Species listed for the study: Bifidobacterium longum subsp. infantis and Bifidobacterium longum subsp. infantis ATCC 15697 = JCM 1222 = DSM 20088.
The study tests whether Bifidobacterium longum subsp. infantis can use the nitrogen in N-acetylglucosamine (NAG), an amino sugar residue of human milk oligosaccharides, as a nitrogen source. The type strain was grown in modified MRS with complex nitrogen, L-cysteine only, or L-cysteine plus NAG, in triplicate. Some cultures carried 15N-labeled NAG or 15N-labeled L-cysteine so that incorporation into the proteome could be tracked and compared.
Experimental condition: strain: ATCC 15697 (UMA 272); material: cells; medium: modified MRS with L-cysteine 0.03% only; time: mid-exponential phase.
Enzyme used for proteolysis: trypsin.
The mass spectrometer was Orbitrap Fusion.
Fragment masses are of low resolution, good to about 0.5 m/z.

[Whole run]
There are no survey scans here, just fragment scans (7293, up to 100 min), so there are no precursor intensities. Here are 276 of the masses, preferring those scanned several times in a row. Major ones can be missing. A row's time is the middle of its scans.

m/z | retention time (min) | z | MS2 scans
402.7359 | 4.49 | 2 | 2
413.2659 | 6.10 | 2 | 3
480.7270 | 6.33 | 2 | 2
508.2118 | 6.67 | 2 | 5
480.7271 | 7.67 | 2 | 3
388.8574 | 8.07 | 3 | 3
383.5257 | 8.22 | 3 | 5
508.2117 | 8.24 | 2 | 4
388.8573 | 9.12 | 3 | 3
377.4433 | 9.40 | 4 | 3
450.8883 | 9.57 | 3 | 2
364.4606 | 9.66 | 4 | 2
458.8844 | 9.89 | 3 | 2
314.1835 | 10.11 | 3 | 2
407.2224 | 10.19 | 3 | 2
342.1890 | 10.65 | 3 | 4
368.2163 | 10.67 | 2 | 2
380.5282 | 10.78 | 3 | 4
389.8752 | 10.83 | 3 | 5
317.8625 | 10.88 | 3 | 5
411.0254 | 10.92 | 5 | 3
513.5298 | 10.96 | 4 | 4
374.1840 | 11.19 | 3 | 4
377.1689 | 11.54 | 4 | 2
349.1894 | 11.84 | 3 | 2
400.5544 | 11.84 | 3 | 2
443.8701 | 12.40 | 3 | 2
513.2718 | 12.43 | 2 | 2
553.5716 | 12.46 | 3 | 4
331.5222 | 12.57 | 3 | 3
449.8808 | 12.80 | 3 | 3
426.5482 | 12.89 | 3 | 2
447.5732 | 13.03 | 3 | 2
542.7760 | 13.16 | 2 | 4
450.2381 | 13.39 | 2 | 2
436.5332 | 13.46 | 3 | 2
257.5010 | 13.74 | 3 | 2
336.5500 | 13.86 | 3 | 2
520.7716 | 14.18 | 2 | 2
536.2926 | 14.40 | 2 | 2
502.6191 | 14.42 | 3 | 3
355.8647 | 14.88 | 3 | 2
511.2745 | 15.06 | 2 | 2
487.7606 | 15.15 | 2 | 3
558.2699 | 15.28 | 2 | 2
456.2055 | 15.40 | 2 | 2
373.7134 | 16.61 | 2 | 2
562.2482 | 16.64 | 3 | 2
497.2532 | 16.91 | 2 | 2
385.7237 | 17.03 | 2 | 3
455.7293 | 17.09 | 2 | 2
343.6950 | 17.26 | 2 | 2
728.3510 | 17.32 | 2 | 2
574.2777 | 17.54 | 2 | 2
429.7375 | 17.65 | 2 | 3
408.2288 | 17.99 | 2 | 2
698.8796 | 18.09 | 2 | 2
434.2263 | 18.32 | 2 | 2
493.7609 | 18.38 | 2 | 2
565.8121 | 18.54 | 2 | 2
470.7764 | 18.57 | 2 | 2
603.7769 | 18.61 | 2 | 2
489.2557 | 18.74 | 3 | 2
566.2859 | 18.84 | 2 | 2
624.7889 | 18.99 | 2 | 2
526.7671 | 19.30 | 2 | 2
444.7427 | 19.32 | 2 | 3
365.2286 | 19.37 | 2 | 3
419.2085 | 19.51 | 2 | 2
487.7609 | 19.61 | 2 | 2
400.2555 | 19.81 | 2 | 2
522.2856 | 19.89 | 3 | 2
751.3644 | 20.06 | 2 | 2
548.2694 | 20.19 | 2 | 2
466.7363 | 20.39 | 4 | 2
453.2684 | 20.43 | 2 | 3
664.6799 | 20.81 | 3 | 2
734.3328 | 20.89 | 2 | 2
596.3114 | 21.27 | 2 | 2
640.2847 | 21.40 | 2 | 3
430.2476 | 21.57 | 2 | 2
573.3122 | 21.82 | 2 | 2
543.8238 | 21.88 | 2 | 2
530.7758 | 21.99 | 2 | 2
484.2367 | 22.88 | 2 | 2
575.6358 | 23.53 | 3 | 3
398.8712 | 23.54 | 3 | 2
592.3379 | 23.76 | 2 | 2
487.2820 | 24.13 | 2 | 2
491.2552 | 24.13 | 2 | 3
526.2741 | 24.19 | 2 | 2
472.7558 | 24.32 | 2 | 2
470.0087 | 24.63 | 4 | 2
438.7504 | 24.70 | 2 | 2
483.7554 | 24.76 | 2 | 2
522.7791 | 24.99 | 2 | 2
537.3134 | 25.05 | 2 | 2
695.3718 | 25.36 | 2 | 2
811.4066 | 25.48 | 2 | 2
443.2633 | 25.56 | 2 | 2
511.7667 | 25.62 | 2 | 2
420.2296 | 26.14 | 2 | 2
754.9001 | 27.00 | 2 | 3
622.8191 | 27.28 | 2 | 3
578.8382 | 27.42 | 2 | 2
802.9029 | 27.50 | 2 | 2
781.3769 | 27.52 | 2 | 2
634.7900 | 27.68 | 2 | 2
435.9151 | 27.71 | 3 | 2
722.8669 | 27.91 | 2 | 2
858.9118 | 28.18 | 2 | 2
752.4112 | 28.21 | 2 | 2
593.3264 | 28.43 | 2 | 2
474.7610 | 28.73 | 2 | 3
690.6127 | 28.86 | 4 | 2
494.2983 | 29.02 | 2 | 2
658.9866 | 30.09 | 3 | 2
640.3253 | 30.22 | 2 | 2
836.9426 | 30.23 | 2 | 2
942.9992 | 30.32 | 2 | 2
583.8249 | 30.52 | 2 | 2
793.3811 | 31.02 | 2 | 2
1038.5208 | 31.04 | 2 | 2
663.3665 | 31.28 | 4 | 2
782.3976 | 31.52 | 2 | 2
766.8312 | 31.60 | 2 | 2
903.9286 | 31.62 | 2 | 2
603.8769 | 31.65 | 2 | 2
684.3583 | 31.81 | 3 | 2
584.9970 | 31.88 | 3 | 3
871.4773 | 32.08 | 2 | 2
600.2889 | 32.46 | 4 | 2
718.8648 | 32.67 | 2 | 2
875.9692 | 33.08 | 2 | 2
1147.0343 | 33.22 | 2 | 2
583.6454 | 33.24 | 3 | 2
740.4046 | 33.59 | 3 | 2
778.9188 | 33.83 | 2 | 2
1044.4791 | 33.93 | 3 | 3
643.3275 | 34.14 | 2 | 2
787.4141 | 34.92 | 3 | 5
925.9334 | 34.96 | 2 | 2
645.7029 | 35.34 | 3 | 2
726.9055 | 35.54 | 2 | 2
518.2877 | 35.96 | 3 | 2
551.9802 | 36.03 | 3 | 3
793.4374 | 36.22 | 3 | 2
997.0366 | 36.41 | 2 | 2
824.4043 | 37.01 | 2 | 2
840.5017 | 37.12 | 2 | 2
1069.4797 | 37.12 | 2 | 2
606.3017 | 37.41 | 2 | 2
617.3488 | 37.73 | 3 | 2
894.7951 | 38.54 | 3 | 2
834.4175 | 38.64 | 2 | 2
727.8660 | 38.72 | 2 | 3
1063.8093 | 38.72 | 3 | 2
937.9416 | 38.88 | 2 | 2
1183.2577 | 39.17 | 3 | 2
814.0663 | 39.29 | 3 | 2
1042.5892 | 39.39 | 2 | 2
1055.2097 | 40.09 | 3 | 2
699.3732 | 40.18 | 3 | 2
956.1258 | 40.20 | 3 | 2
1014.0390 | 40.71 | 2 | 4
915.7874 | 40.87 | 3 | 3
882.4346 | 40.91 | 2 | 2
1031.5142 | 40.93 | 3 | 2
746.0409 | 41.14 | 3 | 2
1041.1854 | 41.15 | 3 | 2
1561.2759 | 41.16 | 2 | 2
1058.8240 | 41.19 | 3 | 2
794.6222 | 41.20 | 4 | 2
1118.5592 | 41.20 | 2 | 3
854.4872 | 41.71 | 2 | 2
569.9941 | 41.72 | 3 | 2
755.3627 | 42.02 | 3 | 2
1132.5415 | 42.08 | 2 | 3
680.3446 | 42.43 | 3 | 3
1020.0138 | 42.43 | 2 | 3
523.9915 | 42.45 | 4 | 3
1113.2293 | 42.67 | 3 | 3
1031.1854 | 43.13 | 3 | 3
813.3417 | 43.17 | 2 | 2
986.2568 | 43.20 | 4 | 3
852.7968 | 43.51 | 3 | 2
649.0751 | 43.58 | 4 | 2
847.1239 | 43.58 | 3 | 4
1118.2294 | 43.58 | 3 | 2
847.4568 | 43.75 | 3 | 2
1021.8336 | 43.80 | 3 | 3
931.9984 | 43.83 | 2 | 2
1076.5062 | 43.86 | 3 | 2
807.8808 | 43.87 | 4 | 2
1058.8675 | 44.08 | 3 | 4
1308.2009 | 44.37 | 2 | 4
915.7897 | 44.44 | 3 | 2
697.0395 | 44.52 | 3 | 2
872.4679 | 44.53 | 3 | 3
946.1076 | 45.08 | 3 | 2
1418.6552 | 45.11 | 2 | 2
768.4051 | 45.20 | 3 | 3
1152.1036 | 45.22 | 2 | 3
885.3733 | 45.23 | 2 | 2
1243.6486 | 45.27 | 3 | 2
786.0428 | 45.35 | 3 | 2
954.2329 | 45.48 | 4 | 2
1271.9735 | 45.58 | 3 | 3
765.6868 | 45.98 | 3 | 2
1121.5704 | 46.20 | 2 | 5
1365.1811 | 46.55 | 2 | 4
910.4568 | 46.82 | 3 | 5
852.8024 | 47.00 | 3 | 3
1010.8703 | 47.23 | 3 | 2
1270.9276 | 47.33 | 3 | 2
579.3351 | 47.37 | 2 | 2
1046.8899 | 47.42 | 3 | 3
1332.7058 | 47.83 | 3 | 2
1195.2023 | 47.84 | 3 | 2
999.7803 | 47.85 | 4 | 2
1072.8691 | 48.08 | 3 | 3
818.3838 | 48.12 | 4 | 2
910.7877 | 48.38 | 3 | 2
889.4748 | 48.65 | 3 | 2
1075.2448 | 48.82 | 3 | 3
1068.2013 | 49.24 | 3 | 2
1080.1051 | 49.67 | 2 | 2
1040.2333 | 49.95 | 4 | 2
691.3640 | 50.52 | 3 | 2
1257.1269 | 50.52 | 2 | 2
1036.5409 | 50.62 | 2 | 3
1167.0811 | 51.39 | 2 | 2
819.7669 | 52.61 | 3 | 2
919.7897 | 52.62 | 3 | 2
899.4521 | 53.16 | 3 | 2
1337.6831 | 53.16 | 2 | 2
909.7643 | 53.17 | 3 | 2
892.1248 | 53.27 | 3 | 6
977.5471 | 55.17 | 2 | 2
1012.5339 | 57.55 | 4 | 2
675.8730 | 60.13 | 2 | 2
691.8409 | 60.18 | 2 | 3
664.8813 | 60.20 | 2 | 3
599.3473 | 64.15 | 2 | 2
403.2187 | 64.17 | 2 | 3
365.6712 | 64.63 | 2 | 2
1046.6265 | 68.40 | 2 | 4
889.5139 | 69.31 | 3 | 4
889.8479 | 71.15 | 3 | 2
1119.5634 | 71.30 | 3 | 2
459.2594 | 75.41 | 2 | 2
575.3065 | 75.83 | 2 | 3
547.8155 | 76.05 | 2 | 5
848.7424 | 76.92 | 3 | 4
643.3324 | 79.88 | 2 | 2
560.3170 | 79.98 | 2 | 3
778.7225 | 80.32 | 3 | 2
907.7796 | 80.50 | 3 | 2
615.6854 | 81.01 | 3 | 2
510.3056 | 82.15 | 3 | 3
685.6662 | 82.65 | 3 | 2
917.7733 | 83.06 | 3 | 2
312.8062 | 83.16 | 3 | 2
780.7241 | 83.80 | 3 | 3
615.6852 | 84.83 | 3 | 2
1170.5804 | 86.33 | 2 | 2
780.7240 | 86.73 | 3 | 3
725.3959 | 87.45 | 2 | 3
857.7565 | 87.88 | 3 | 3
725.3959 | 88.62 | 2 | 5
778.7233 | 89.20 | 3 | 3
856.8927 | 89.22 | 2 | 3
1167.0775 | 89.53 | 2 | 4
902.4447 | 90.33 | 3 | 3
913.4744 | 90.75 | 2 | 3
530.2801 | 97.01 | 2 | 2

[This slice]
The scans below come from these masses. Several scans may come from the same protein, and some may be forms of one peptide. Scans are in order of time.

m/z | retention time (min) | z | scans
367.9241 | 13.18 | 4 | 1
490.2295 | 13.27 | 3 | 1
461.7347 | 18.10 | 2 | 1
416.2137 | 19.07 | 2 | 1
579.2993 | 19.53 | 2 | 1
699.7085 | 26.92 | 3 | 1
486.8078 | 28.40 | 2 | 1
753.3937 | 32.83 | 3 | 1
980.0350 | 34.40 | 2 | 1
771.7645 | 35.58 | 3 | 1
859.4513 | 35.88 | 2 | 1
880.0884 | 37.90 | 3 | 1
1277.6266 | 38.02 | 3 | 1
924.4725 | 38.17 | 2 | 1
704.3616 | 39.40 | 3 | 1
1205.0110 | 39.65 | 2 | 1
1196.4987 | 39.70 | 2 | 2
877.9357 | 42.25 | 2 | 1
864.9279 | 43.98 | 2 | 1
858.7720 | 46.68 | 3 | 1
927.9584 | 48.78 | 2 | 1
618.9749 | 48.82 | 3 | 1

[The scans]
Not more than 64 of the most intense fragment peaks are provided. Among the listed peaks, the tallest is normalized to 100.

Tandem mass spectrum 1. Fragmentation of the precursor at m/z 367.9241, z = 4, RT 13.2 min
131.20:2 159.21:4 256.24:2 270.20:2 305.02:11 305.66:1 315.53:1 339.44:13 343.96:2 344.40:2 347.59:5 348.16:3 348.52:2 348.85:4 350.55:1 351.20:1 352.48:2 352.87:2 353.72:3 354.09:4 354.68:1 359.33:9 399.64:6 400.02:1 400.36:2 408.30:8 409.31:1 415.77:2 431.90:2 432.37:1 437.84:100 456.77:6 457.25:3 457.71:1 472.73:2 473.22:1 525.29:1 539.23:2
Fragment annotation: 437.84 (y12³⁺), 305.02 (y9³⁺), 456.77 (y9²⁺), 159.21 (b2), 539.23 (b5-H2O)
Potential peptides:
* GTNFHPGHNVGM[+15.9949]GK [strong, 90%]
From: Large ribosomal subunit protein bL27 (rpmA, B7GNK2)

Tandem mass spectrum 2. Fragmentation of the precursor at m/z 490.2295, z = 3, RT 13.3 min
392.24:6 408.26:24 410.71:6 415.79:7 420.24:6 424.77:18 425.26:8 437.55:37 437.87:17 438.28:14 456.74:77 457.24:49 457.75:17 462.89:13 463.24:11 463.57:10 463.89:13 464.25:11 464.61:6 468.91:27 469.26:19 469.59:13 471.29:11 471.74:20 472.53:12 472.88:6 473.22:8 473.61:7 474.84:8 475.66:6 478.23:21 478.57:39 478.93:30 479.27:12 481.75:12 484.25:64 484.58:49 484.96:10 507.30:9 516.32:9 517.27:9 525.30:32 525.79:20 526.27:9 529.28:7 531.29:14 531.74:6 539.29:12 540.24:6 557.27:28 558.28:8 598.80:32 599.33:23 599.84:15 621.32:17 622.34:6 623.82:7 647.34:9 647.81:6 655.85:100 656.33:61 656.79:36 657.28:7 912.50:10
Fragment annotation: 655.85 (y12²⁺), 456.74 (y9²⁺), 484.25 (precursor-H2O³⁺), 598.80 (y11²⁺), 525.30 (y10²⁺), 557.27 (b5), 408.26 (y4 or y8²⁺), 424.77 (b8²⁺), 621.32 (y6), 531.29 (b10²⁺), 539.29 (b5-H2O), 481.75 (b9²⁺), 912.50 (y9), 507.30 (y5), 558.28 (b5+i), 529.28 (a5), 392.24 (a4), 622.34 (y6+i), 420.24 (b4)
Potential peptides:
* GTNFHPGHNVGM[+15.9949]GK [very strong, 99%]
From: Large ribosomal subunit protein bL27 (rpmA, B7GNK2)

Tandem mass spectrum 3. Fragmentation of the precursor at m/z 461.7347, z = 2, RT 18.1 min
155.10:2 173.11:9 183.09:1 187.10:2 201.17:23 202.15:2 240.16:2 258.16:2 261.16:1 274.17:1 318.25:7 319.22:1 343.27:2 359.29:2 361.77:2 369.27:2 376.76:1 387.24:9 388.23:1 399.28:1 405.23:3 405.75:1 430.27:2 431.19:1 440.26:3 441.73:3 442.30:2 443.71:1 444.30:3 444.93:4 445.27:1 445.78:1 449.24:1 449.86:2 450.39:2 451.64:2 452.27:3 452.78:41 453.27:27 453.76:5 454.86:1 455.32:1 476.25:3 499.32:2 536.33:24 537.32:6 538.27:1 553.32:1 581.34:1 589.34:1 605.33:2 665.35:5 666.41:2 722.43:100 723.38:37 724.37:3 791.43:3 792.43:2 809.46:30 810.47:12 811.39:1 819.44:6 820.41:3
Fragment annotation: 722.43 (y8), 452.78 (precursor-H2O²⁺), 723.38 (y8+i), 809.46 (y9), 536.33 (y6), 201.17 (b2), 810.47 (y9+i), 173.11 (a2), 387.24 (b4), 318.25 (y4), 537.32 (y6+i), 665.35 (y7), 405.23 (y9²⁺), 791.43 (y9-H2O), 440.26 (b5-H2O), 605.33 (b6), 430.27 (a5), 369.27 (b4-H2O), 361.77 (y8²⁺), 666.41 (y7+i), 388.23 (b4+i)
Potential peptides:
* LSGEAFGGGK [very strong, 99%]
From: Uridylate kinase (pyrH, Q8G484)

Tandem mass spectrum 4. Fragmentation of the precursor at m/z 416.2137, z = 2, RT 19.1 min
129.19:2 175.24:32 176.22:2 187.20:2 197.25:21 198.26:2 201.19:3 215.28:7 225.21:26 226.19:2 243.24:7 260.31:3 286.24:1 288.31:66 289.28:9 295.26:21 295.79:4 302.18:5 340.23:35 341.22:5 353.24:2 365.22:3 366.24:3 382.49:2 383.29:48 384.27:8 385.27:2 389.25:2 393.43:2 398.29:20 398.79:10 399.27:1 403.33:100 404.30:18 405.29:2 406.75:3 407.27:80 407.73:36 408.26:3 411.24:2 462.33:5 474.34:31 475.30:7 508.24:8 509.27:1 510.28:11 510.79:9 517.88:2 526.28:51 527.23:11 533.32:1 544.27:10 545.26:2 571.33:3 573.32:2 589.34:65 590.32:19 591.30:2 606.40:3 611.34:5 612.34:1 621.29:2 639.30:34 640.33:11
Fragment annotation: 403.33 (y3), 407.27 (precursor-H2O²⁺), 288.31 (y2), 589.34 (y5), 526.28 (b5-H2O), 340.23 (b3-H2O), 175.24 (y1), 474.34 (y4), 225.21 (b2-H2O), 295.26 (y5²⁺), 590.32 (y5+i), 404.30 (y3+i), 527.23 (b5-H2O+i), 544.27 (b5), 215.28 (a2), 475.30 (y4+i), 243.24 (b2), 571.33 (y5-H2O), 545.26 (b5+i), 411.24 (b4-H2O)
Potential peptides:
* EIDADIR [very strong, 99%]
From: Small ribosomal subunit protein uS13 (rpsM, B7GNB6)

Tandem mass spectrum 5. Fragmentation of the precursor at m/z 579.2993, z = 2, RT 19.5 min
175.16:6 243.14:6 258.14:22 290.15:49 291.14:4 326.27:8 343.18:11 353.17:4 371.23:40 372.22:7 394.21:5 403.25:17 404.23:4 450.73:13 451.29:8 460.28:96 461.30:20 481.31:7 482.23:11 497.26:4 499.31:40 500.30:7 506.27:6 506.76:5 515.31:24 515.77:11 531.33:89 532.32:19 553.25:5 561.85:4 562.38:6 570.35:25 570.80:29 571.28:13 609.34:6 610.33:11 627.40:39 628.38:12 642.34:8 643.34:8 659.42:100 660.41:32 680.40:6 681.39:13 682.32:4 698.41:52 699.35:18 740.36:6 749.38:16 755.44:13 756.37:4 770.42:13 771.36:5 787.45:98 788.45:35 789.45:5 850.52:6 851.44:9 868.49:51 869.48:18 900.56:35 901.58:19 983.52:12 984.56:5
Fragment annotation: 659.42 (y6), 787.45 (y7), 460.28 (y4), 531.33 (y5), 698.41 (b7), 868.49 (b9), 290.15 (y2), 371.23 (b4), 499.31 (b5), 627.40 (b6), 900.56 (y8), 788.45 (y7+i), 660.41 (y6+i), 570.35 (precursor-H2O²⁺), 515.31 (y9²⁺), 258.14 (b3), 461.30 (y4+i), 532.32 (y5+i), 901.58 (y8+i), 869.48 (b9+i), 699.35 (b7+i), 403.25 (y3), 755.44 (b8), 770.42 (y7-NH3), 450.73 (y8²⁺), 681.39 (b7-NH3), 628.38 (b6+i), 983.52 (b10), 482.23 (b5-NH3), 610.33 (b6-NH3), 343.18 (a4), 851.44 (b9-NH3), 642.34 (y6-NH3), 500.30 (b5+i), 372.22 (b4+i), 481.31 (b5-H2O), 175.16 (y1), 680.40 (b7-H2O), 609.34 (b6-H2O), 850.52 (b9-H2O), 984.56 (b10+i), 394.21 (y7²⁺), 771.36 (y7-NH3+i), 353.17 (b4-H2O), 682.32 (b7-NH3+i), 404.23 (y3+i), 756.37 (b8+i)
Potential peptides:
* GAELQQAGIDR [very strong, 99%]
From: Uridylate kinase (pyrH, Q8G484)

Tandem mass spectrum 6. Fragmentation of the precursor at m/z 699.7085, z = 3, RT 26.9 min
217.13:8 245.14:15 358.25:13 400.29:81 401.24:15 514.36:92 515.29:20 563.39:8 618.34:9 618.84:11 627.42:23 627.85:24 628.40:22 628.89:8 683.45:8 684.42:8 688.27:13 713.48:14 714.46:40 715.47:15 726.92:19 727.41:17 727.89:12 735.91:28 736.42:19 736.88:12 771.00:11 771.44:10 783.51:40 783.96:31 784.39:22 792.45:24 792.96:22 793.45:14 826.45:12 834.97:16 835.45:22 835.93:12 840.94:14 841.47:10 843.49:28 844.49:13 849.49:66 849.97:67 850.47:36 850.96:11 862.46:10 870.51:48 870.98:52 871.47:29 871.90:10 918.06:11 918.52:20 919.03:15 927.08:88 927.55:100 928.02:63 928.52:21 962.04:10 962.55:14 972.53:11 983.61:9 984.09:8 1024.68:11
Fragment annotation: 514.36 (y4), 927.08 (y16²⁺), 400.29 (y3), 849.49 (b15²⁺), 870.51 (y15²⁺), 714.46 (y6), 783.51 (b14-H2O²⁺), 735.91 (b13²⁺), 843.49 (y7), 792.45 (b14²⁺ or b7-H2O), 627.85 (b11²⁺), 627.42 (y5), 515.29 (y4+i), 834.97 (y14²⁺), 715.47 (y6+i), 245.14 (b2), 401.24 (y3+i), 713.48 (b6), 358.25 (b3), 844.49 (y7+i), 1024.68 (b9), 771.00 (y13²⁺), 972.53 (y8), 962.04 (b17²⁺), 983.61 (y17²⁺), 563.39 (b10²⁺), 217.13 (a2), 683.45 (b12-H2O²⁺)
Potential peptides:
* MLIAQRPTLTEESLNPQR [very strong, 99%]
From: DNA-directed RNA polymerase subunit alpha (rpoA, Q8G3Z3)

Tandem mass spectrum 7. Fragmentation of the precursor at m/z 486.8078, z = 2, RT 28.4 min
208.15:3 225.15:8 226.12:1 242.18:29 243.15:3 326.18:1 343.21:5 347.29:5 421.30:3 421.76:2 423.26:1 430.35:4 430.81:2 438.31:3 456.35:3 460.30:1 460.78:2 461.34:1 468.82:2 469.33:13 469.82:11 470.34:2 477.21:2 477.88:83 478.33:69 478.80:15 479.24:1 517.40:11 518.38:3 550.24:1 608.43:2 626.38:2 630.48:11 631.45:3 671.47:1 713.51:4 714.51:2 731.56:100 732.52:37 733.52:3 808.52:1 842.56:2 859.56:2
Fragment annotation: 731.56 (y7), 477.88 (precursor-H2O²⁺), 732.52 (y7+i), 242.18 (b2), 517.40 (y5), 630.48 (y6), 225.15 (b2-NH3), 347.29 (y3), 343.21 (b3), 430.35 (y8²⁺), 631.45 (y6+i), 456.35 (b4), 518.38 (y5+i), 438.31 (b4-H2O), 421.30 (y8-H2O²⁺), 626.38 (b6)
Potential peptides:
* LQTLGLSLK [very strong, 99%]
From: DNA-directed RNA polymerase subunit alpha (rpoA, Q8G3Z3)

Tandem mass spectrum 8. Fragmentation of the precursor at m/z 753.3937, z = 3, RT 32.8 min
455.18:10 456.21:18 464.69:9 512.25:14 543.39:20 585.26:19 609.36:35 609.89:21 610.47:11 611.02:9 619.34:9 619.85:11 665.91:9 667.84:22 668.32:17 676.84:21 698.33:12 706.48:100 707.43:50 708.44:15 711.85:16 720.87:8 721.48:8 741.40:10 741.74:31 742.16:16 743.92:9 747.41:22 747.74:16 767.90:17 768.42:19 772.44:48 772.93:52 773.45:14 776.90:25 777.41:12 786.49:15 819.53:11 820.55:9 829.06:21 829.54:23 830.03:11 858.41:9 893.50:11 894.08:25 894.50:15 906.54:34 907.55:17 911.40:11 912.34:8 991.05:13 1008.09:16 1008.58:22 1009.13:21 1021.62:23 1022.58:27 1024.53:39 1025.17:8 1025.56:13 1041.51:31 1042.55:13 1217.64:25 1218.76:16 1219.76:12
Fragment annotation: 706.48 (y6), 772.93 (y14²⁺), 707.43 (y6+i), 1024.53 (b9-NH3), 609.36 (y11²⁺), 906.54 (y8), 1041.51 (b9), 1217.64 (y11), 776.90 (b14²⁺), 1021.62 (y9), 676.84 (b12²⁺), 829.06 (y15²⁺), 543.39 (y5), 585.26 (b5-NH3), 456.21 (b4-NH3 or y4), 907.55 (y8+i), 1008.09 (y18²⁺), 747.74 (precursor-H2O³⁺), 1218.76 (y11+i), 1042.55 (b9+i), 698.33 (b6-NH3), 819.53 (y7), 911.40 (b8-NH3), 455.18 (b4-H2O), 665.91 (y12²⁺), 619.34 (b11²⁺), 743.92 (y13²⁺), 858.41 (b15²⁺), 912.34 (b8-NH3+i)
Potential peptides:
* QDNDEIGRIPVDSIYSPVLK [very strong, 99%]
From: DNA-directed RNA polymerase subunit alpha (rpoA, Q8G3Z3)

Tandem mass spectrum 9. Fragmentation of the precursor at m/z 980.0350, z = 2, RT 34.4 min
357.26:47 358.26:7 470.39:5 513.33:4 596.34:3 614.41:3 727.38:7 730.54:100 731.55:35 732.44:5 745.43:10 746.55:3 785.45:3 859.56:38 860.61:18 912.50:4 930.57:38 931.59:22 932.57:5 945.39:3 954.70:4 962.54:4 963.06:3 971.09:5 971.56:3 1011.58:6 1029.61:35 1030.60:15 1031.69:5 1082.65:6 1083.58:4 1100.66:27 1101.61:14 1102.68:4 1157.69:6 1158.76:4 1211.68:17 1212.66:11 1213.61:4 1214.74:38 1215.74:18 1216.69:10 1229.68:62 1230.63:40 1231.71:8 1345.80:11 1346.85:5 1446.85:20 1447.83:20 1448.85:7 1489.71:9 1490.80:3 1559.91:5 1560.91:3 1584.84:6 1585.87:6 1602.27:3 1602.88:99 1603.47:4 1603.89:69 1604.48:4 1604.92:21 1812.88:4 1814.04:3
Fragment annotation: 730.54 (y6), 1602.88 (b15), 1229.68 (b12), 357.26 (y3), 1230.63 (b12+i), 930.57 (y8 or b9), 859.56 (y7), 1214.74 (y11), 731.55 (y6+i), 1029.61 (y9), 1100.66 (b11), 1446.85 (y13), 1447.83 (y13+i), 860.61 (y7+i), 1215.74 (y11+i), 1211.68 (b12-H2O), 1030.60 (y9+i), 1101.61 (b11+i), 1345.80 (y12), 745.43 (b7), 1489.71 (b14), 358.26 (y3+i), 727.38 (b7-H2O), 1157.69 (y10), 1584.84 (b15-H2O), 1082.65 (b11-H2O), 470.39 (y4), 971.09 (precursor-H2O²⁺), 1559.91 (y14), 1346.85 (y12+i), 513.33 (b5), 1158.76 (y10+i), 1812.88 (b17), 1560.91 (y14+i), 1490.80 (b14+i), 614.41 (b6), 746.55 (b7+i), 596.34 (b6-H2O), 1814.04 (b17+i), 785.45 (b8-NH3)
Potential peptides:
* VQTAITMGQVAEPYIPLK [very strong, 99%]
From: Uridylate kinase (pyrH, Q8G484)

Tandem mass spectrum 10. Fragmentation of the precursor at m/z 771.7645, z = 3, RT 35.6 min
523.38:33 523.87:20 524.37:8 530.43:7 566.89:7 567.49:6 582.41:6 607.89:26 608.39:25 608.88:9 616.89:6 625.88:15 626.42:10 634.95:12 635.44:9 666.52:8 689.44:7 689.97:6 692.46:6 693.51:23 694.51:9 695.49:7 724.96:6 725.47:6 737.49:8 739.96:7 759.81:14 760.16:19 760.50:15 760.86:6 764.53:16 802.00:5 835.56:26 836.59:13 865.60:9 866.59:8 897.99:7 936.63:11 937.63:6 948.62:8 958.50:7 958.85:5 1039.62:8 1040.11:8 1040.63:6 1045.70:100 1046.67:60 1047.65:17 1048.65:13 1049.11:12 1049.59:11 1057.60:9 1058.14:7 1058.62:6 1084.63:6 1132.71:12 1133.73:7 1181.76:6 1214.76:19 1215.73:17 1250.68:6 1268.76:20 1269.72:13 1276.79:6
Fragment annotation: 1045.70 (y10), 1046.67 (y10+i), 523.38 (y10²⁺), 835.56 (y8), 693.51 (y6), 1268.76 (b14), 764.53 (y7), 625.88 (b14-H2O²⁺), 836.59 (y8+i), 1269.72 (b14+i), 634.95 (b14²⁺), 1132.71 (y11), 936.63 (b10), 865.60 (b9), 694.51 (y6+i), 1057.60 (y22²⁺), 948.62 (y9), 530.43 (y5), 1133.73 (y11+i), 566.89 (y11²⁺), 689.44 (y14²⁺), 739.96 (b16²⁺), 582.41 (b6), 724.96 (y15²⁺), 937.63 (b10+i), 1276.79 (y13), 1181.76 (b13)
Potential peptides:
* AKPDAVLGLATGSSPLAAYQALAK [very strong, 99%]
From: Glucosamine-6-phosphate deaminase (nagB, B7GQA1)

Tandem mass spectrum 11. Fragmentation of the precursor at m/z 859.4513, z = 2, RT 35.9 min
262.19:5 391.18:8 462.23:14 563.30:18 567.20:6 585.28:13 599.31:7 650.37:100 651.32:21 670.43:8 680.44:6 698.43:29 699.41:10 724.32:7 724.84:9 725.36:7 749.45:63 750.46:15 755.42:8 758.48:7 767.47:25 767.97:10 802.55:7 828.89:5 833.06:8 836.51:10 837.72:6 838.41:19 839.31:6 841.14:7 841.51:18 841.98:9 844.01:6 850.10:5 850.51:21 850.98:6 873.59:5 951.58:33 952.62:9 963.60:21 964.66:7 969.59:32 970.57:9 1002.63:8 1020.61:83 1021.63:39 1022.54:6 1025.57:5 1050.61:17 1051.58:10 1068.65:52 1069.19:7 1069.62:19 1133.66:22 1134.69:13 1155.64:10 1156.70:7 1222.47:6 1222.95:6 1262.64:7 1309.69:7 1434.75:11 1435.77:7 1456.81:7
Fragment annotation: 650.37 (y6), 1020.61 (y10), 749.45 (y7), 1068.65 (b11), 1021.63 (y10+i), 951.58 (b10-H2O), 969.59 (b10), 698.43 (b7), 767.47 (y15²⁺), 1133.66 (y11), 651.32 (y6+i), 850.51 (precursor-H2O²⁺), 963.60 (y9), 838.41 (b9-H2O), 563.30 (y5), 1050.61 (b11-H2O), 750.46 (y7+i), 462.23 (y4), 1134.69 (y11+i), 585.28 (b6), 1434.75 (y14), 1155.64 (b12), 1051.58 (b11-H2O+i), 699.41 (b7+i), 952.62 (b10-H2O+i), 970.57 (b10+i), 391.18 (y3), 755.42 (b8), 1002.63 (y10-H2O), 670.43 (a7), 964.66 (y9+i), 1456.81 (b15), 1262.64 (y12), 1435.77 (y14+i), 1309.69 (b14-H2O), 1156.70 (b12+i), 758.48 (y15-H2O²⁺), 839.31 (b9-H2O+i), 680.44 (b7-H2O), 262.19 (y2)
Potential peptides:
* ALVGDEIGTLVSTAESR [very strong, 99%]
From: Uridylate kinase (pyrH, Q8G484)

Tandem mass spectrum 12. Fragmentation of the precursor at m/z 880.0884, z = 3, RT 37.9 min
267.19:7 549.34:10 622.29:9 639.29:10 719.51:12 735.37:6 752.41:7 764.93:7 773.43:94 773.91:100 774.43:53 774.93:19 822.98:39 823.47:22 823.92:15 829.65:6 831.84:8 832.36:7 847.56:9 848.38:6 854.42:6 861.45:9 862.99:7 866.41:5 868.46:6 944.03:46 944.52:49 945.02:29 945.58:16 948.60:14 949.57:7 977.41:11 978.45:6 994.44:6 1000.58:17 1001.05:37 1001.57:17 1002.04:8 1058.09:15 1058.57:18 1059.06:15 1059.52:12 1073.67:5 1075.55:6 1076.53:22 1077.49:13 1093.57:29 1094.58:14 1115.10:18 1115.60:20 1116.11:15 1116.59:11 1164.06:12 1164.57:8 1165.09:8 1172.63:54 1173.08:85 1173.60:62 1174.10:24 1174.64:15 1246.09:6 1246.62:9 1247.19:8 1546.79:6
Fragment annotation: 773.43 (y14²⁺), 1173.60 (b10-NH3), 1172.63 (y21²⁺), 944.03 (y17²⁺), 822.98 (y15²⁺), 1093.57 (b9), 1076.53 (b9-NH3), 1115.10 (y20²⁺), 1000.58 (y18²⁺), 1058.09 (y19²⁺), 1094.58 (b9+i), 948.60 (y9), 1077.49 (b9-NH3+i), 719.51 (y7), 977.41 (b8-NH3), 549.34 (y5), 639.29 (b5), 847.56 (y8), 622.29 (b5-NH3), 267.19 (a2), 949.57 (y9+i), 752.41 (b6), 994.44 (b8), 735.37 (b6-NH3), 1075.55 (b9-H2O), 1246.09 (y22²⁺), 978.45 (b8-NH3+i), 866.41 (b7)
Potential peptides:
* FFDNDINQVPTHC[+45.9877]ITQGIGTIMK [strong, 90%]
From: Glucosamine-6-phosphate deaminase (nagB, B7GQA1)

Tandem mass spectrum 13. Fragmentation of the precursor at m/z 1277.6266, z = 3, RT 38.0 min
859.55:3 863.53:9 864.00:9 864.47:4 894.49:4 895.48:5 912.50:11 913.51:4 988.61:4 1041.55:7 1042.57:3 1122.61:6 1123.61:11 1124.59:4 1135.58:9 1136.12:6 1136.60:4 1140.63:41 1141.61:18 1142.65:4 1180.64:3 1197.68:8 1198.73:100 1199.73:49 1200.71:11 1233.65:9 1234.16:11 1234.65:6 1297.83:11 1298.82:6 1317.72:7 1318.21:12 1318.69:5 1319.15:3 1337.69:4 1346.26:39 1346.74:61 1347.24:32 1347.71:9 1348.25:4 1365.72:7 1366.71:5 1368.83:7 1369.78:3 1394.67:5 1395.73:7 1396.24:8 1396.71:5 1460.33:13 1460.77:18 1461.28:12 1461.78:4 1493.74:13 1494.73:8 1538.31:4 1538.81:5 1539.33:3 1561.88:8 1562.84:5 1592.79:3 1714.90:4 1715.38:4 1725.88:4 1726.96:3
Fragment annotation: 1198.73 (y10), 1199.73 (y10+i), 1140.63 (b11), 1346.26 (y25²⁺), 1141.61 (b11+i), 1460.33 (y27²⁺), 1297.83 (y11), 1123.61 (b11-NH3), 912.50 (b9), 1233.65 (y22²⁺), 1135.58 (y20²⁺), 863.53 (y15²⁺), 1561.88 (b16), 1197.68 (b12), 1368.83 (y12), 1395.73 (y26²⁺), 1041.55 (b10), 1298.82 (y11+i), 1122.61 (b11-H2O), 895.48 (b9-NH3), 1562.84 (b16+i), 1538.31 (y29²⁺), 1124.59 (b11-NH3+i), 988.61 (y8), 1725.88 (y15), 894.49 (b9-H2O), 913.51 (b9+i), 1726.96 (y15+i), 1369.78 (y12+i), 859.55 (y7), 1042.57 (b10+i)
Potential peptides:
* ELNAQAEGVEVGPAPVAEETNPEMAVPIEDLNLTQR [strong, 90%]
From: DNA-directed RNA polymerase subunit alpha (rpoA, Q8G3Z3)

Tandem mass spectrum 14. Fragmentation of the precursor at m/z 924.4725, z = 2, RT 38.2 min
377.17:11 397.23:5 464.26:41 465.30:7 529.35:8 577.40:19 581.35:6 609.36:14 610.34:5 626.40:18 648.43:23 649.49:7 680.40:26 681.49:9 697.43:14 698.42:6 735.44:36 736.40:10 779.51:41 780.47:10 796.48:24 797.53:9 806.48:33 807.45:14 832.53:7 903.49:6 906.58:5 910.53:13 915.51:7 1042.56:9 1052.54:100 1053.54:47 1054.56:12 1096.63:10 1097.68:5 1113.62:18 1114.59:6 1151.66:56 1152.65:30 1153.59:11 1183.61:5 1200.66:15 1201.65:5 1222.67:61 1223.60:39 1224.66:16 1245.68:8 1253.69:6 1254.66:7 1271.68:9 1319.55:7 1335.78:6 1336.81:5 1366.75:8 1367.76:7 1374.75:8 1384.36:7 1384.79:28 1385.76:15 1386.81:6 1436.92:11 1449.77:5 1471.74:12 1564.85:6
Fragment annotation: 1052.54 (y10), 1222.67 (y12), 1151.66 (y11), 1053.54 (y10+i), 464.26 (y4), 779.51 (b8-NH3), 1223.60 (y12+i), 735.44 (y7), 806.48 (y8), 1152.65 (y11+i), 1384.79 (b14), 680.40 (b7-NH3), 796.48 (b8), 648.43 (y6), 577.40 (y5), 1113.62 (b11), 626.40 (b6), 1385.76 (b14+i), 1200.66 (b12), 609.36 (b6-NH3), 807.45 (y8+i), 697.43 (b7), 910.53 (b9-NH3), 1471.74 (b15), 377.17 (y3), 780.47 (b8-NH3+i), 1096.63 (b11-NH3), 736.40 (y7+i), 1271.68 (b13), 681.49 (b7-NH3+i), 1042.56 (b10), 797.53 (b8+i), 1366.75 (b14-H2O), 832.53 (y16²⁺), 465.30 (y4+i), 649.49 (y6+i), 915.51 (precursor-H2O²⁺), 1254.66 (b13-NH3), 1114.59 (b11+i), 903.49 (y9-H2O), 1335.78 (y13), 1253.69 (b13-H2O), 1564.85 (y15), 698.42 (b7+i), 610.34 (b6-NH3+i), 1336.81 (y13+i), 1449.77 (y14), 1183.61 (b12-NH3), 1201.65 (b12+i), 1097.68 (b11-NH3+i)
Potential peptides:
* ALVDNLAVMDASALSMAR [very strong, 99%]
From: Uridylate kinase (pyrH, Q8G484)

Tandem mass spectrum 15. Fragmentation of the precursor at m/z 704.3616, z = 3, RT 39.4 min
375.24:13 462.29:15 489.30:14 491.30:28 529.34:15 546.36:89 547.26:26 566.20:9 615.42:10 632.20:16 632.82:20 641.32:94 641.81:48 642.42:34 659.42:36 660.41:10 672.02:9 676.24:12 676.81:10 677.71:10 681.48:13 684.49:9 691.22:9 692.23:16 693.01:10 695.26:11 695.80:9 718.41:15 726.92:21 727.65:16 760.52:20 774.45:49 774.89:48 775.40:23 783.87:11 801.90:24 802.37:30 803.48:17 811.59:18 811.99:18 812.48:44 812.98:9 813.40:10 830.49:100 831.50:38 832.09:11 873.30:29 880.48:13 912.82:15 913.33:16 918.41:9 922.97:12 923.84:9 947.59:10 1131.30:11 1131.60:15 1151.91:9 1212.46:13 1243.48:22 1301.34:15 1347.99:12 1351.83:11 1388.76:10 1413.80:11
Fragment annotation: 830.49 (b7), 641.32 (y12²⁺), 546.36 (y5), 774.45 (b14-H2O²⁺), 831.50 (b7+i), 659.42 (y6), 491.30 (b4), 547.26 (y5+i), 726.92 (b13²⁺), 760.52 (y7), 811.99 (b15²⁺), 462.29 (y8²⁺), 1131.60 (b10), 529.34 (y5-NH3), 912.82 (b17²⁺), 489.30 (y4), 375.24 (y3), 1351.83 (b12), 660.41 (y6+i)
Potential peptides:
* FTIEPLEPGFGYTLGNSLR [very strong, 99%]
From: DNA-directed RNA polymerase subunit alpha (rpoA, Q8G3Z3)

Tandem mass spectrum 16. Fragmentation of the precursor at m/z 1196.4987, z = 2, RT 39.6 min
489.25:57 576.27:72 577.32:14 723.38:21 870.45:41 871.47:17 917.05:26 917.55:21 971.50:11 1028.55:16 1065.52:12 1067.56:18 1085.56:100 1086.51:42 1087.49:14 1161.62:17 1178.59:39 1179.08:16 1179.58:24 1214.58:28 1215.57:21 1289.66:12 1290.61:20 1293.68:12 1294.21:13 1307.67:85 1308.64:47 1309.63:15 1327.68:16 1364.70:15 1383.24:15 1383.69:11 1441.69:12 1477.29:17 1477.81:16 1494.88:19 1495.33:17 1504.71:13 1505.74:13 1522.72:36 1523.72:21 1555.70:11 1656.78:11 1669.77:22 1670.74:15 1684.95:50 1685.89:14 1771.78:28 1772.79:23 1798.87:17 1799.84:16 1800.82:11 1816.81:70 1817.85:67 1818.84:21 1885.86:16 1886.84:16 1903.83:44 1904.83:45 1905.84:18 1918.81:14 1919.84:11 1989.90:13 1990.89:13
Fragment annotation: 1085.56 (y10), 1307.67 (b12), 576.27 (y5), 1816.81 (b17), 1817.85 (b17+i), 489.25 (y4), 1308.64 (b12+i), 1904.83 (b18+i), 1903.83 (b18), 1086.51 (y10+i), 870.45 (y7), 1178.59 (b11), 1522.72 (b15), 1771.78 (y16), 1214.58 (y11), 1772.79 (y16+i), 1669.77 (b16), 1523.72 (b15+i), 723.38 (y6), 1215.57 (y11+i), 1290.61 (b12-NH3), 1067.56 (y10-H2O), 871.47 (y7+i), 1161.62 (b11-NH3), 1798.87 (b17-H2O), 1028.55 (y9), 1327.68 (y12), 1885.86 (b18-H2O), 1670.74 (b16+i), 1364.70 (b13), 1918.81 (y17), 577.32 (y5+i), 1990.89 (y18+i), 1505.74 (b15-NH3), 1989.90 (y18), 1504.71 (b15-H2O), 1065.52 (b10), 1441.69 (y13), 1289.66 (b12-H2O), 1919.84 (y17+i), 971.50 (y8), 1656.78 (y15), 1555.70 (y14)
Potential peptides:
* SSPMAFDTNNLEGGTFFSPEDE [very strong, 99%]
From: DNA-directed RNA polymerase subunit alpha (rpoA, Q8G3Z3)

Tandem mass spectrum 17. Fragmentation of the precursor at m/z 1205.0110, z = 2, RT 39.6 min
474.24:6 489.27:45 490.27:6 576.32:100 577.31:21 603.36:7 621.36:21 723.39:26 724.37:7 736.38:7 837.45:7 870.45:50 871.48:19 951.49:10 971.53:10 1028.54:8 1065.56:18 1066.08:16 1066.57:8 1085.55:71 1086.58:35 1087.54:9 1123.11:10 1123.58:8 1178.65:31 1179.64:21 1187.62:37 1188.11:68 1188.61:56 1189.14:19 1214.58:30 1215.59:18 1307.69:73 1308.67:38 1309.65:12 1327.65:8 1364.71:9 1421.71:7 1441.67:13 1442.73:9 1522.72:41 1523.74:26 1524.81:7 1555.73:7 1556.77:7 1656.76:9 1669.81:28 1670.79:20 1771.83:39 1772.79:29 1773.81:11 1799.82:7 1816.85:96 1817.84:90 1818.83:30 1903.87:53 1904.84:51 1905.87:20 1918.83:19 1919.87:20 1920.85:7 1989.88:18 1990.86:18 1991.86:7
Compared with scan 16, this peptide measures about 17.02 Da heavier. Recurring here: that scan's y6, y7, y8, y9, y10, y11, y12 and y13. Shifted by that mass: that scan's b18 to 1920.85.
Fragment annotation: 576.32 (y5), 1816.85 (b17-NH3), 1817.84 (b17-NH3+i), 1085.55 (y10), 1903.87 (b18-NH3), 1904.84 (b18-NH3+i), 870.45 (y7), 489.27 (y4), 1522.72 (b15-NH3), 1086.58 (y10+i), 1214.58 (y11), 1772.79 (y16), 1669.81 (b16-NH3), 723.39 (y6), 1523.74 (b15-NH3+i), 577.31 (y5+i), 1919.87 (y17), 1670.79 (b16-NH3+i), 871.48 (y7+i), 1215.59 (y11+i), 1990.86 (y18), 1065.56 (b10-NH3), 1441.67 (y13), 1773.81 (y16+i), 951.49 (b9-NH3), 971.53 (y8), 1442.73 (y13+i), 1364.71 (b13-NH3), 1327.65 (y12), 1028.54 (y9), 1421.71 (b14-NH3), 1991.86 (y18+i), 1920.85 (b18), 490.27 (b5)
Potential peptides:
* SSPM[+15.9949]AFDTN[+0.9840]NLEGGTFFSPEDE [weak, 60%]
* SSPM[+15.9949]AFDTNN[+0.9840]LEGGTFFSPEDE [very weak, 25%]
* SSPM[+15.9949]AFDTNNLEGGTFFSPEDE with an M+1 precursor [very weak, 5%]
From: DNA-directed RNA polymerase subunit alpha (rpoA, Q8G3Z3)

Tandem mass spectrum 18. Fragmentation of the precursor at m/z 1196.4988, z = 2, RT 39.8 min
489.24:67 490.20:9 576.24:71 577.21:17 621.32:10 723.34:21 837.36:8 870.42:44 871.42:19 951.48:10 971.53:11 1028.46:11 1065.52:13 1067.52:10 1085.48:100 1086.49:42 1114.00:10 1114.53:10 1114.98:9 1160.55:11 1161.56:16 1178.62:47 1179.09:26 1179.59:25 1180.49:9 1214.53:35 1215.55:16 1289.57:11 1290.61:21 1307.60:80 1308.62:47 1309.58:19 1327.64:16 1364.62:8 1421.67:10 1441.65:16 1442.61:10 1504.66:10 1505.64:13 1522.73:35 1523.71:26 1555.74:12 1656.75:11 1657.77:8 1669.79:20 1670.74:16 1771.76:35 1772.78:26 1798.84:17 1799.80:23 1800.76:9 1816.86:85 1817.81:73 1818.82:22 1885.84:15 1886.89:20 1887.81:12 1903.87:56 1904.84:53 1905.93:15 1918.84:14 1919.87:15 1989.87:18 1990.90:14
The same precursor as scan 16 and at about the same time. Recurring here: scan 16's y11, y12, y13, y14, y15, y16, y17 and y18.
Fragment annotation: 1085.48 (y10), 1816.86 (b17), 1307.60 (b12), 1817.81 (b17+i), 576.24 (y5), 489.24 (y4), 1903.87 (b18), 1904.84 (b18+i), 1178.62 (b11), 1308.62 (b12+i), 870.42 (y7), 1086.49 (y10+i), 1214.53 (y11), 1522.73 (b15), 1771.76 (y16), 1523.71 (b15+i), 1772.78 (y16+i), 1799.80 (b17-NH3), 723.34 (y6), 1290.61 (b12-NH3), 1886.89 (b18-NH3), 1669.79 (b16), 871.42 (y7+i), 1989.87 (y18), 1798.84 (b17-H2O), 577.21 (y5+i), 1670.74 (b16+i), 1215.55 (y11+i), 1441.65 (y13), 1161.56 (b11-NH3), 1327.64 (y12), 1919.87 (y17+i), 1885.84 (b18-H2O), 1918.84 (y17), 1990.90 (y18+i), 1065.52 (b10), 1505.64 (b15-NH3), 1555.74 (y14), 1887.81 (b18-NH3+i), 1028.46 (y9), 1656.75 (y15), 971.53 (y8), 1160.55 (b11-H2O), 1289.57 (b12-H2O), 1067.52 (y10-H2O), 951.48 (b9), 1442.61 (y13+i), 621.32 (b6), 1421.67 (b14), 1504.66 (b15-H2O), 490.20 (y4+i), 1800.76 (b17-NH3+i), 837.36 (b8), 1364.62 (b13), 1657.77 (y15+i)
Potential peptides:
* SSPMAFDTNNLEGGTFFSPEDE [very strong, 99%]
From: DNA-directed RNA polymerase subunit alpha (rpoA, Q8G3Z3)

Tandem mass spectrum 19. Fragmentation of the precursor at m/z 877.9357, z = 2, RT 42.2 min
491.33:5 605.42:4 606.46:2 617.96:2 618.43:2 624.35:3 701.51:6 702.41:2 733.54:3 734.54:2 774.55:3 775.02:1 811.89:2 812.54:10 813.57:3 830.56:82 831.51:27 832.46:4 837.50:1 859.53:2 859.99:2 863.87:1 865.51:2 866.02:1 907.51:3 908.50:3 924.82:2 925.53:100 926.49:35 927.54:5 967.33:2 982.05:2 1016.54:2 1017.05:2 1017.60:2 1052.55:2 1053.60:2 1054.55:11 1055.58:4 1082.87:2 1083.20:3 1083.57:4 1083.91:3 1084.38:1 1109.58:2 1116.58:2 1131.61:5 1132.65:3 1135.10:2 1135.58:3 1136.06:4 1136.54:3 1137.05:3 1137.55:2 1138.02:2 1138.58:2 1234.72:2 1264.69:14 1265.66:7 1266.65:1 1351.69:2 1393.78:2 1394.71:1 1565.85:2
Compared with scan 15, this peptide measures about 356.21 Da lighter. The peaks in common include that scan's b4, b7, b10 and b12.
Fragment annotation: 925.53 (y9), 830.56 (b7), 926.49 (y9+i), 831.51 (b7+i), 1264.69 (y12), 1054.55 (y10), 812.54 (b7-H2O), 1265.66 (y12+i), 701.51 (b6), 1131.61 (b10), 491.33 (b4), 927.54 (b8), 1055.58 (y10+i), 907.51 (y9-H2O), 624.35 (y6), 813.57 (b7-H2O+i), 1132.65 (b10+i), 1393.78 (y13), 1351.69 (b12), 702.41 (b6+i), 1565.85 (b14), 1394.71 (y13+i)
Potential peptides:
* FTIEPLEPGFGYTLGN [very strong, 99%]
From: DNA-directed RNA polymerase subunit alpha (rpoA, Q8G3Z3)

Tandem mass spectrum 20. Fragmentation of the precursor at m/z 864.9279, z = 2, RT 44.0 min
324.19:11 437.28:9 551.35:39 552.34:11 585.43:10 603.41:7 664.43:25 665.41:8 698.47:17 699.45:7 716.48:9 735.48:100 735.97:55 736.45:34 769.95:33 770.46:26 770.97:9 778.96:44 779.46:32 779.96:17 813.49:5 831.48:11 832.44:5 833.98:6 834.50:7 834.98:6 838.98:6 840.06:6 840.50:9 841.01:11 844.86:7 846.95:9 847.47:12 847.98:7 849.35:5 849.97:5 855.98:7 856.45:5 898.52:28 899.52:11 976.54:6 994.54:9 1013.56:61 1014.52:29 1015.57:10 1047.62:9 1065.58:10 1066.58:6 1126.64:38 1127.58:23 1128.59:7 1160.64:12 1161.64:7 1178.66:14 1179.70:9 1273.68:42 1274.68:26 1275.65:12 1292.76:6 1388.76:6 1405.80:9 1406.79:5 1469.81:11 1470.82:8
Fragment annotation: 735.48 (y6), 1013.56 (y8), 778.96 (y13²⁺), 1273.68 (y10), 551.35 (y4), 1126.64 (y9), 769.95 (y13-H2O²⁺), 1014.52 (y8+i), 898.52 (y7), 1274.68 (y10+i), 664.43 (y5), 1127.58 (y9+i), 698.47 (b7-H2O), 1178.66 (b11), 1160.64 (b11-H2O), 1469.81 (y12), 324.19 (y2), 899.52 (y7+i), 831.48 (b8), 552.34 (y4+i), 1065.58 (b10), 585.43 (b6-H2O), 716.48 (b7), 437.28 (y3), 994.54 (b9), 1047.62 (b10-H2O), 1179.70 (b11+i), 1405.80 (b13), 665.41 (y5+i), 1470.82 (y12+i), 855.98 (precursor-H2O²⁺), 603.41 (b6), 1161.64 (b11-H2O+i), 699.45 (b7-H2O+i), 976.54 (b9-H2O), 1066.58 (b10+i), 1388.76 (b13-NH3), 1292.76 (b12), 813.49 (b8-H2O), 832.44 (b8+i), 1406.79 (b13+i)
Potential peptides:
* ATSPVFLDYALNLC[+45.9877]R [strong, 90%]
From: Beta-galactosidase III (beta-galIII, Q93GI5)

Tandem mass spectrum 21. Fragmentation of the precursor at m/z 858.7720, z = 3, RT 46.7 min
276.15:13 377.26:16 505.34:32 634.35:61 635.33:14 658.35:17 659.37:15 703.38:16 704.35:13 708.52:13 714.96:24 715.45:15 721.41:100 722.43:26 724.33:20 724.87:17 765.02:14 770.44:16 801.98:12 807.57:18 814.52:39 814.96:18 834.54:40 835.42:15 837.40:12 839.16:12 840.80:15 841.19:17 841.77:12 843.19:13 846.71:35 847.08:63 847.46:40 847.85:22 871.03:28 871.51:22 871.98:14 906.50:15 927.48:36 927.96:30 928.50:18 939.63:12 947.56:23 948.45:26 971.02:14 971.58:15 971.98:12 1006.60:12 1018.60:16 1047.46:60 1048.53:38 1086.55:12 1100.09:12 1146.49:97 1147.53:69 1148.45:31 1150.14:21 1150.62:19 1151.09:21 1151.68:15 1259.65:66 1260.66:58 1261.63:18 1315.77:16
Fragment annotation: 721.41 (y6), 1146.49 (b10), 1147.53 (b10+i), 1259.65 (b11), 634.35 (y5), 1047.46 (b9), 1260.66 (b11+i), 834.54 (y7), 1048.53 (b9+i), 927.48 (b17²⁺), 505.34 (y4), 871.03 (b16²⁺), 948.45 (b8), 714.96 (y13²⁺), 947.56 (y8), 1150.14 (b21²⁺), 658.35 (y12²⁺), 1018.60 (y9), 703.38 (y6-H2O), 377.26 (y3), 1315.77 (y12), 835.42 (y7+i), 971.02 (b18²⁺), 635.33 (y5+i), 276.15 (y2)
Potential peptides:
* GPWDEYEAVVLPSLAILSEQTTR [very strong, 99%]
From: Beta-galactosidase III (beta-galIII, Q93GI5)

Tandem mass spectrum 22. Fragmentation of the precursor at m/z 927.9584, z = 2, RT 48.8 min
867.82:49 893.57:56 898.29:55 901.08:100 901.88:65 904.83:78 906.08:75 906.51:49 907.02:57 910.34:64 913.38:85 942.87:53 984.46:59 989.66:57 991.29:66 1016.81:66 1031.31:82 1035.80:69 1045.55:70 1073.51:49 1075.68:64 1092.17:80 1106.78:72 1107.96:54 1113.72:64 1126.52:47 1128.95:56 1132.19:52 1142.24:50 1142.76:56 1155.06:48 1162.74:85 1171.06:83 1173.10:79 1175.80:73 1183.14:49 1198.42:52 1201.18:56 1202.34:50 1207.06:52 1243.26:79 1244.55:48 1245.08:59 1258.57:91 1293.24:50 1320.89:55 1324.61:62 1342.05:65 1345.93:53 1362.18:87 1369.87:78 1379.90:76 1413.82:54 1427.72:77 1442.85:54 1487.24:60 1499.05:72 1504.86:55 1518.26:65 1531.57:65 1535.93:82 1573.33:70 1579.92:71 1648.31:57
Fragment annotation: no assignments
Potential peptides:
* DAVASAGSTLVELFGLC[+45.9877]R [weak, 50%]
From: DNA-directed RNA polymerase subunit alpha (rpoA, Q8G3Z3), if the peptide is right

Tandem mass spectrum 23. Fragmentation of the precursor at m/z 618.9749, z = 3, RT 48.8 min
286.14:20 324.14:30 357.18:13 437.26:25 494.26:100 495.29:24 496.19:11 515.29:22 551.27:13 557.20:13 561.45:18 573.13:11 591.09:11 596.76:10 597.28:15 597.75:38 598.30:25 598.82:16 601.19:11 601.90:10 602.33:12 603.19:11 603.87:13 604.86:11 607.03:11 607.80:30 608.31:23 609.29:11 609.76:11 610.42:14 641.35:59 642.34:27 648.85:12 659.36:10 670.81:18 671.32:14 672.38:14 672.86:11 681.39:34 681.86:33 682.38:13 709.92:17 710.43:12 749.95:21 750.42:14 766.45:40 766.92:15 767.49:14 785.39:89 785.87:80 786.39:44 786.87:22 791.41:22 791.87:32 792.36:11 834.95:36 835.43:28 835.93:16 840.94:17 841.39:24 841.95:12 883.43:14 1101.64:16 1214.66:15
Fragment annotation: 494.26 (y4), 785.39 (y15²⁺), 641.35 (y5), 766.45 (b16²⁺), 834.95 (y16²⁺), 681.39 (b14²⁺), 607.80 (b13²⁺), 324.14 (y2), 437.26 (y3), 495.29 (y4+i), 841.39 (b17²⁺), 515.29 (b6), 749.95 (y14²⁺), 286.14 (b3), 670.81 (y12²⁺), 709.92 (b15²⁺), 1101.64 (b12), 1214.66 (b13), 883.43 (y7), 551.27 (b12²⁺), 357.18 (b4), 659.36 (b8)
Potential peptides:
* DAVASAGSTLVELFGLC[+45.9877]R [strong, 90%]
From: DNA-directed RNA polymerase subunit alpha (rpoA, Q8G3Z3)

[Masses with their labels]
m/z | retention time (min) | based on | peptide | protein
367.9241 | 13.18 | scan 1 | GTNFHPGHNVGM[+15.9949]GK | rpmA
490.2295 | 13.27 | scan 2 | GTNFHPGHNVGM[+15.9949]GK | rpmA
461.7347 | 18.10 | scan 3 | LSGEAFGGGK | pyrH
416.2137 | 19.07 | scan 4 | EIDADIR | rpsM
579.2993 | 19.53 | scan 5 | GAELQQAGIDR | pyrH
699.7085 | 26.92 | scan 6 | MLIAQRPTLTEESLNPQR | rpoA
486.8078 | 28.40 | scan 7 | LQTLGLSLK | rpoA
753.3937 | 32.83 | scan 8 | QDNDEIGRIPVDSIYSPVLK | rpoA
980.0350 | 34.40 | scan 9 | VQTAITMGQVAEPYIPLK | pyrH
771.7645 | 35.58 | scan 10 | AKPDAVLGLATGSSPLAAYQALAK | nagB
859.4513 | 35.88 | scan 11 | ALVGDEIGTLVSTAESR | pyrH
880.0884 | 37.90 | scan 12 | FFDNDINQVPTHC[+45.9877]ITQGIGTIMK | nagB
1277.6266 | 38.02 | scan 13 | ELNAQAEGVEVGPAPVAEETNPEMAVPIEDLNLTQR | rpoA
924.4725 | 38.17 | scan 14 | ALVDNLAVMDASALSMAR | pyrH
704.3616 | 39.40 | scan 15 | FTIEPLEPGFGYTLGNSLR | rpoA
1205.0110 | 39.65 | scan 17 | SSPM[+15.9949]AFDTN[+0.9840]NLEGGTFFSPEDE (uncertain) | rpoA
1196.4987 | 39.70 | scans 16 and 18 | SSPMAFDTNNLEGGTFFSPEDE | rpoA
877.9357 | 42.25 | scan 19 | FTIEPLEPGFGYTLGN | rpoA
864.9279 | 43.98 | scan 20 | ATSPVFLDYALNLC[+45.9877]R | beta-galIII
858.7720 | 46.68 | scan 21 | GPWDEYEAVVLPSLAILSEQTTR | beta-galIII
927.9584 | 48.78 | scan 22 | DAVASAGSTLVELFGLC[+45.9877]R (only a guess) | rpoA, if the peptide is right
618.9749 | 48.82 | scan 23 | DAVASAGSTLVELFGLC[+45.9877]R | rpoA

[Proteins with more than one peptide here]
- Scans 3, 5, 9, 11 and 14: 5 peptides of Uridylate kinase (pyrH, Q8G484). These scans cover residues 14-23, 60-70, 101-118, 190-207 and 227-243 of its 246 residues.
- Scans 6, 7, 8, 13, 15, 16, 17, 18, 19 and 23: 8 peptides of DNA-directed RNA polymerase subunit alpha (rpoA, Q8G3Z3). These scans cover residues 1-18, 21-39, 154-173, 206-259 and 301-331 of its 331 residues. Scan 22 may belong here too.
- Scans 10 and 12: 2 peptides of Glucosamine-6-phosphate deaminase (nagB, B7GQA1). These scans cover residues 27-50 and 177-199 of its 270 residues.
- Scans 20 and 21: 2 peptides of Beta-galactosidase III (beta-galIII, Q93GI5). These scans cover residues 126-140 and 460-482 of its 691 residues.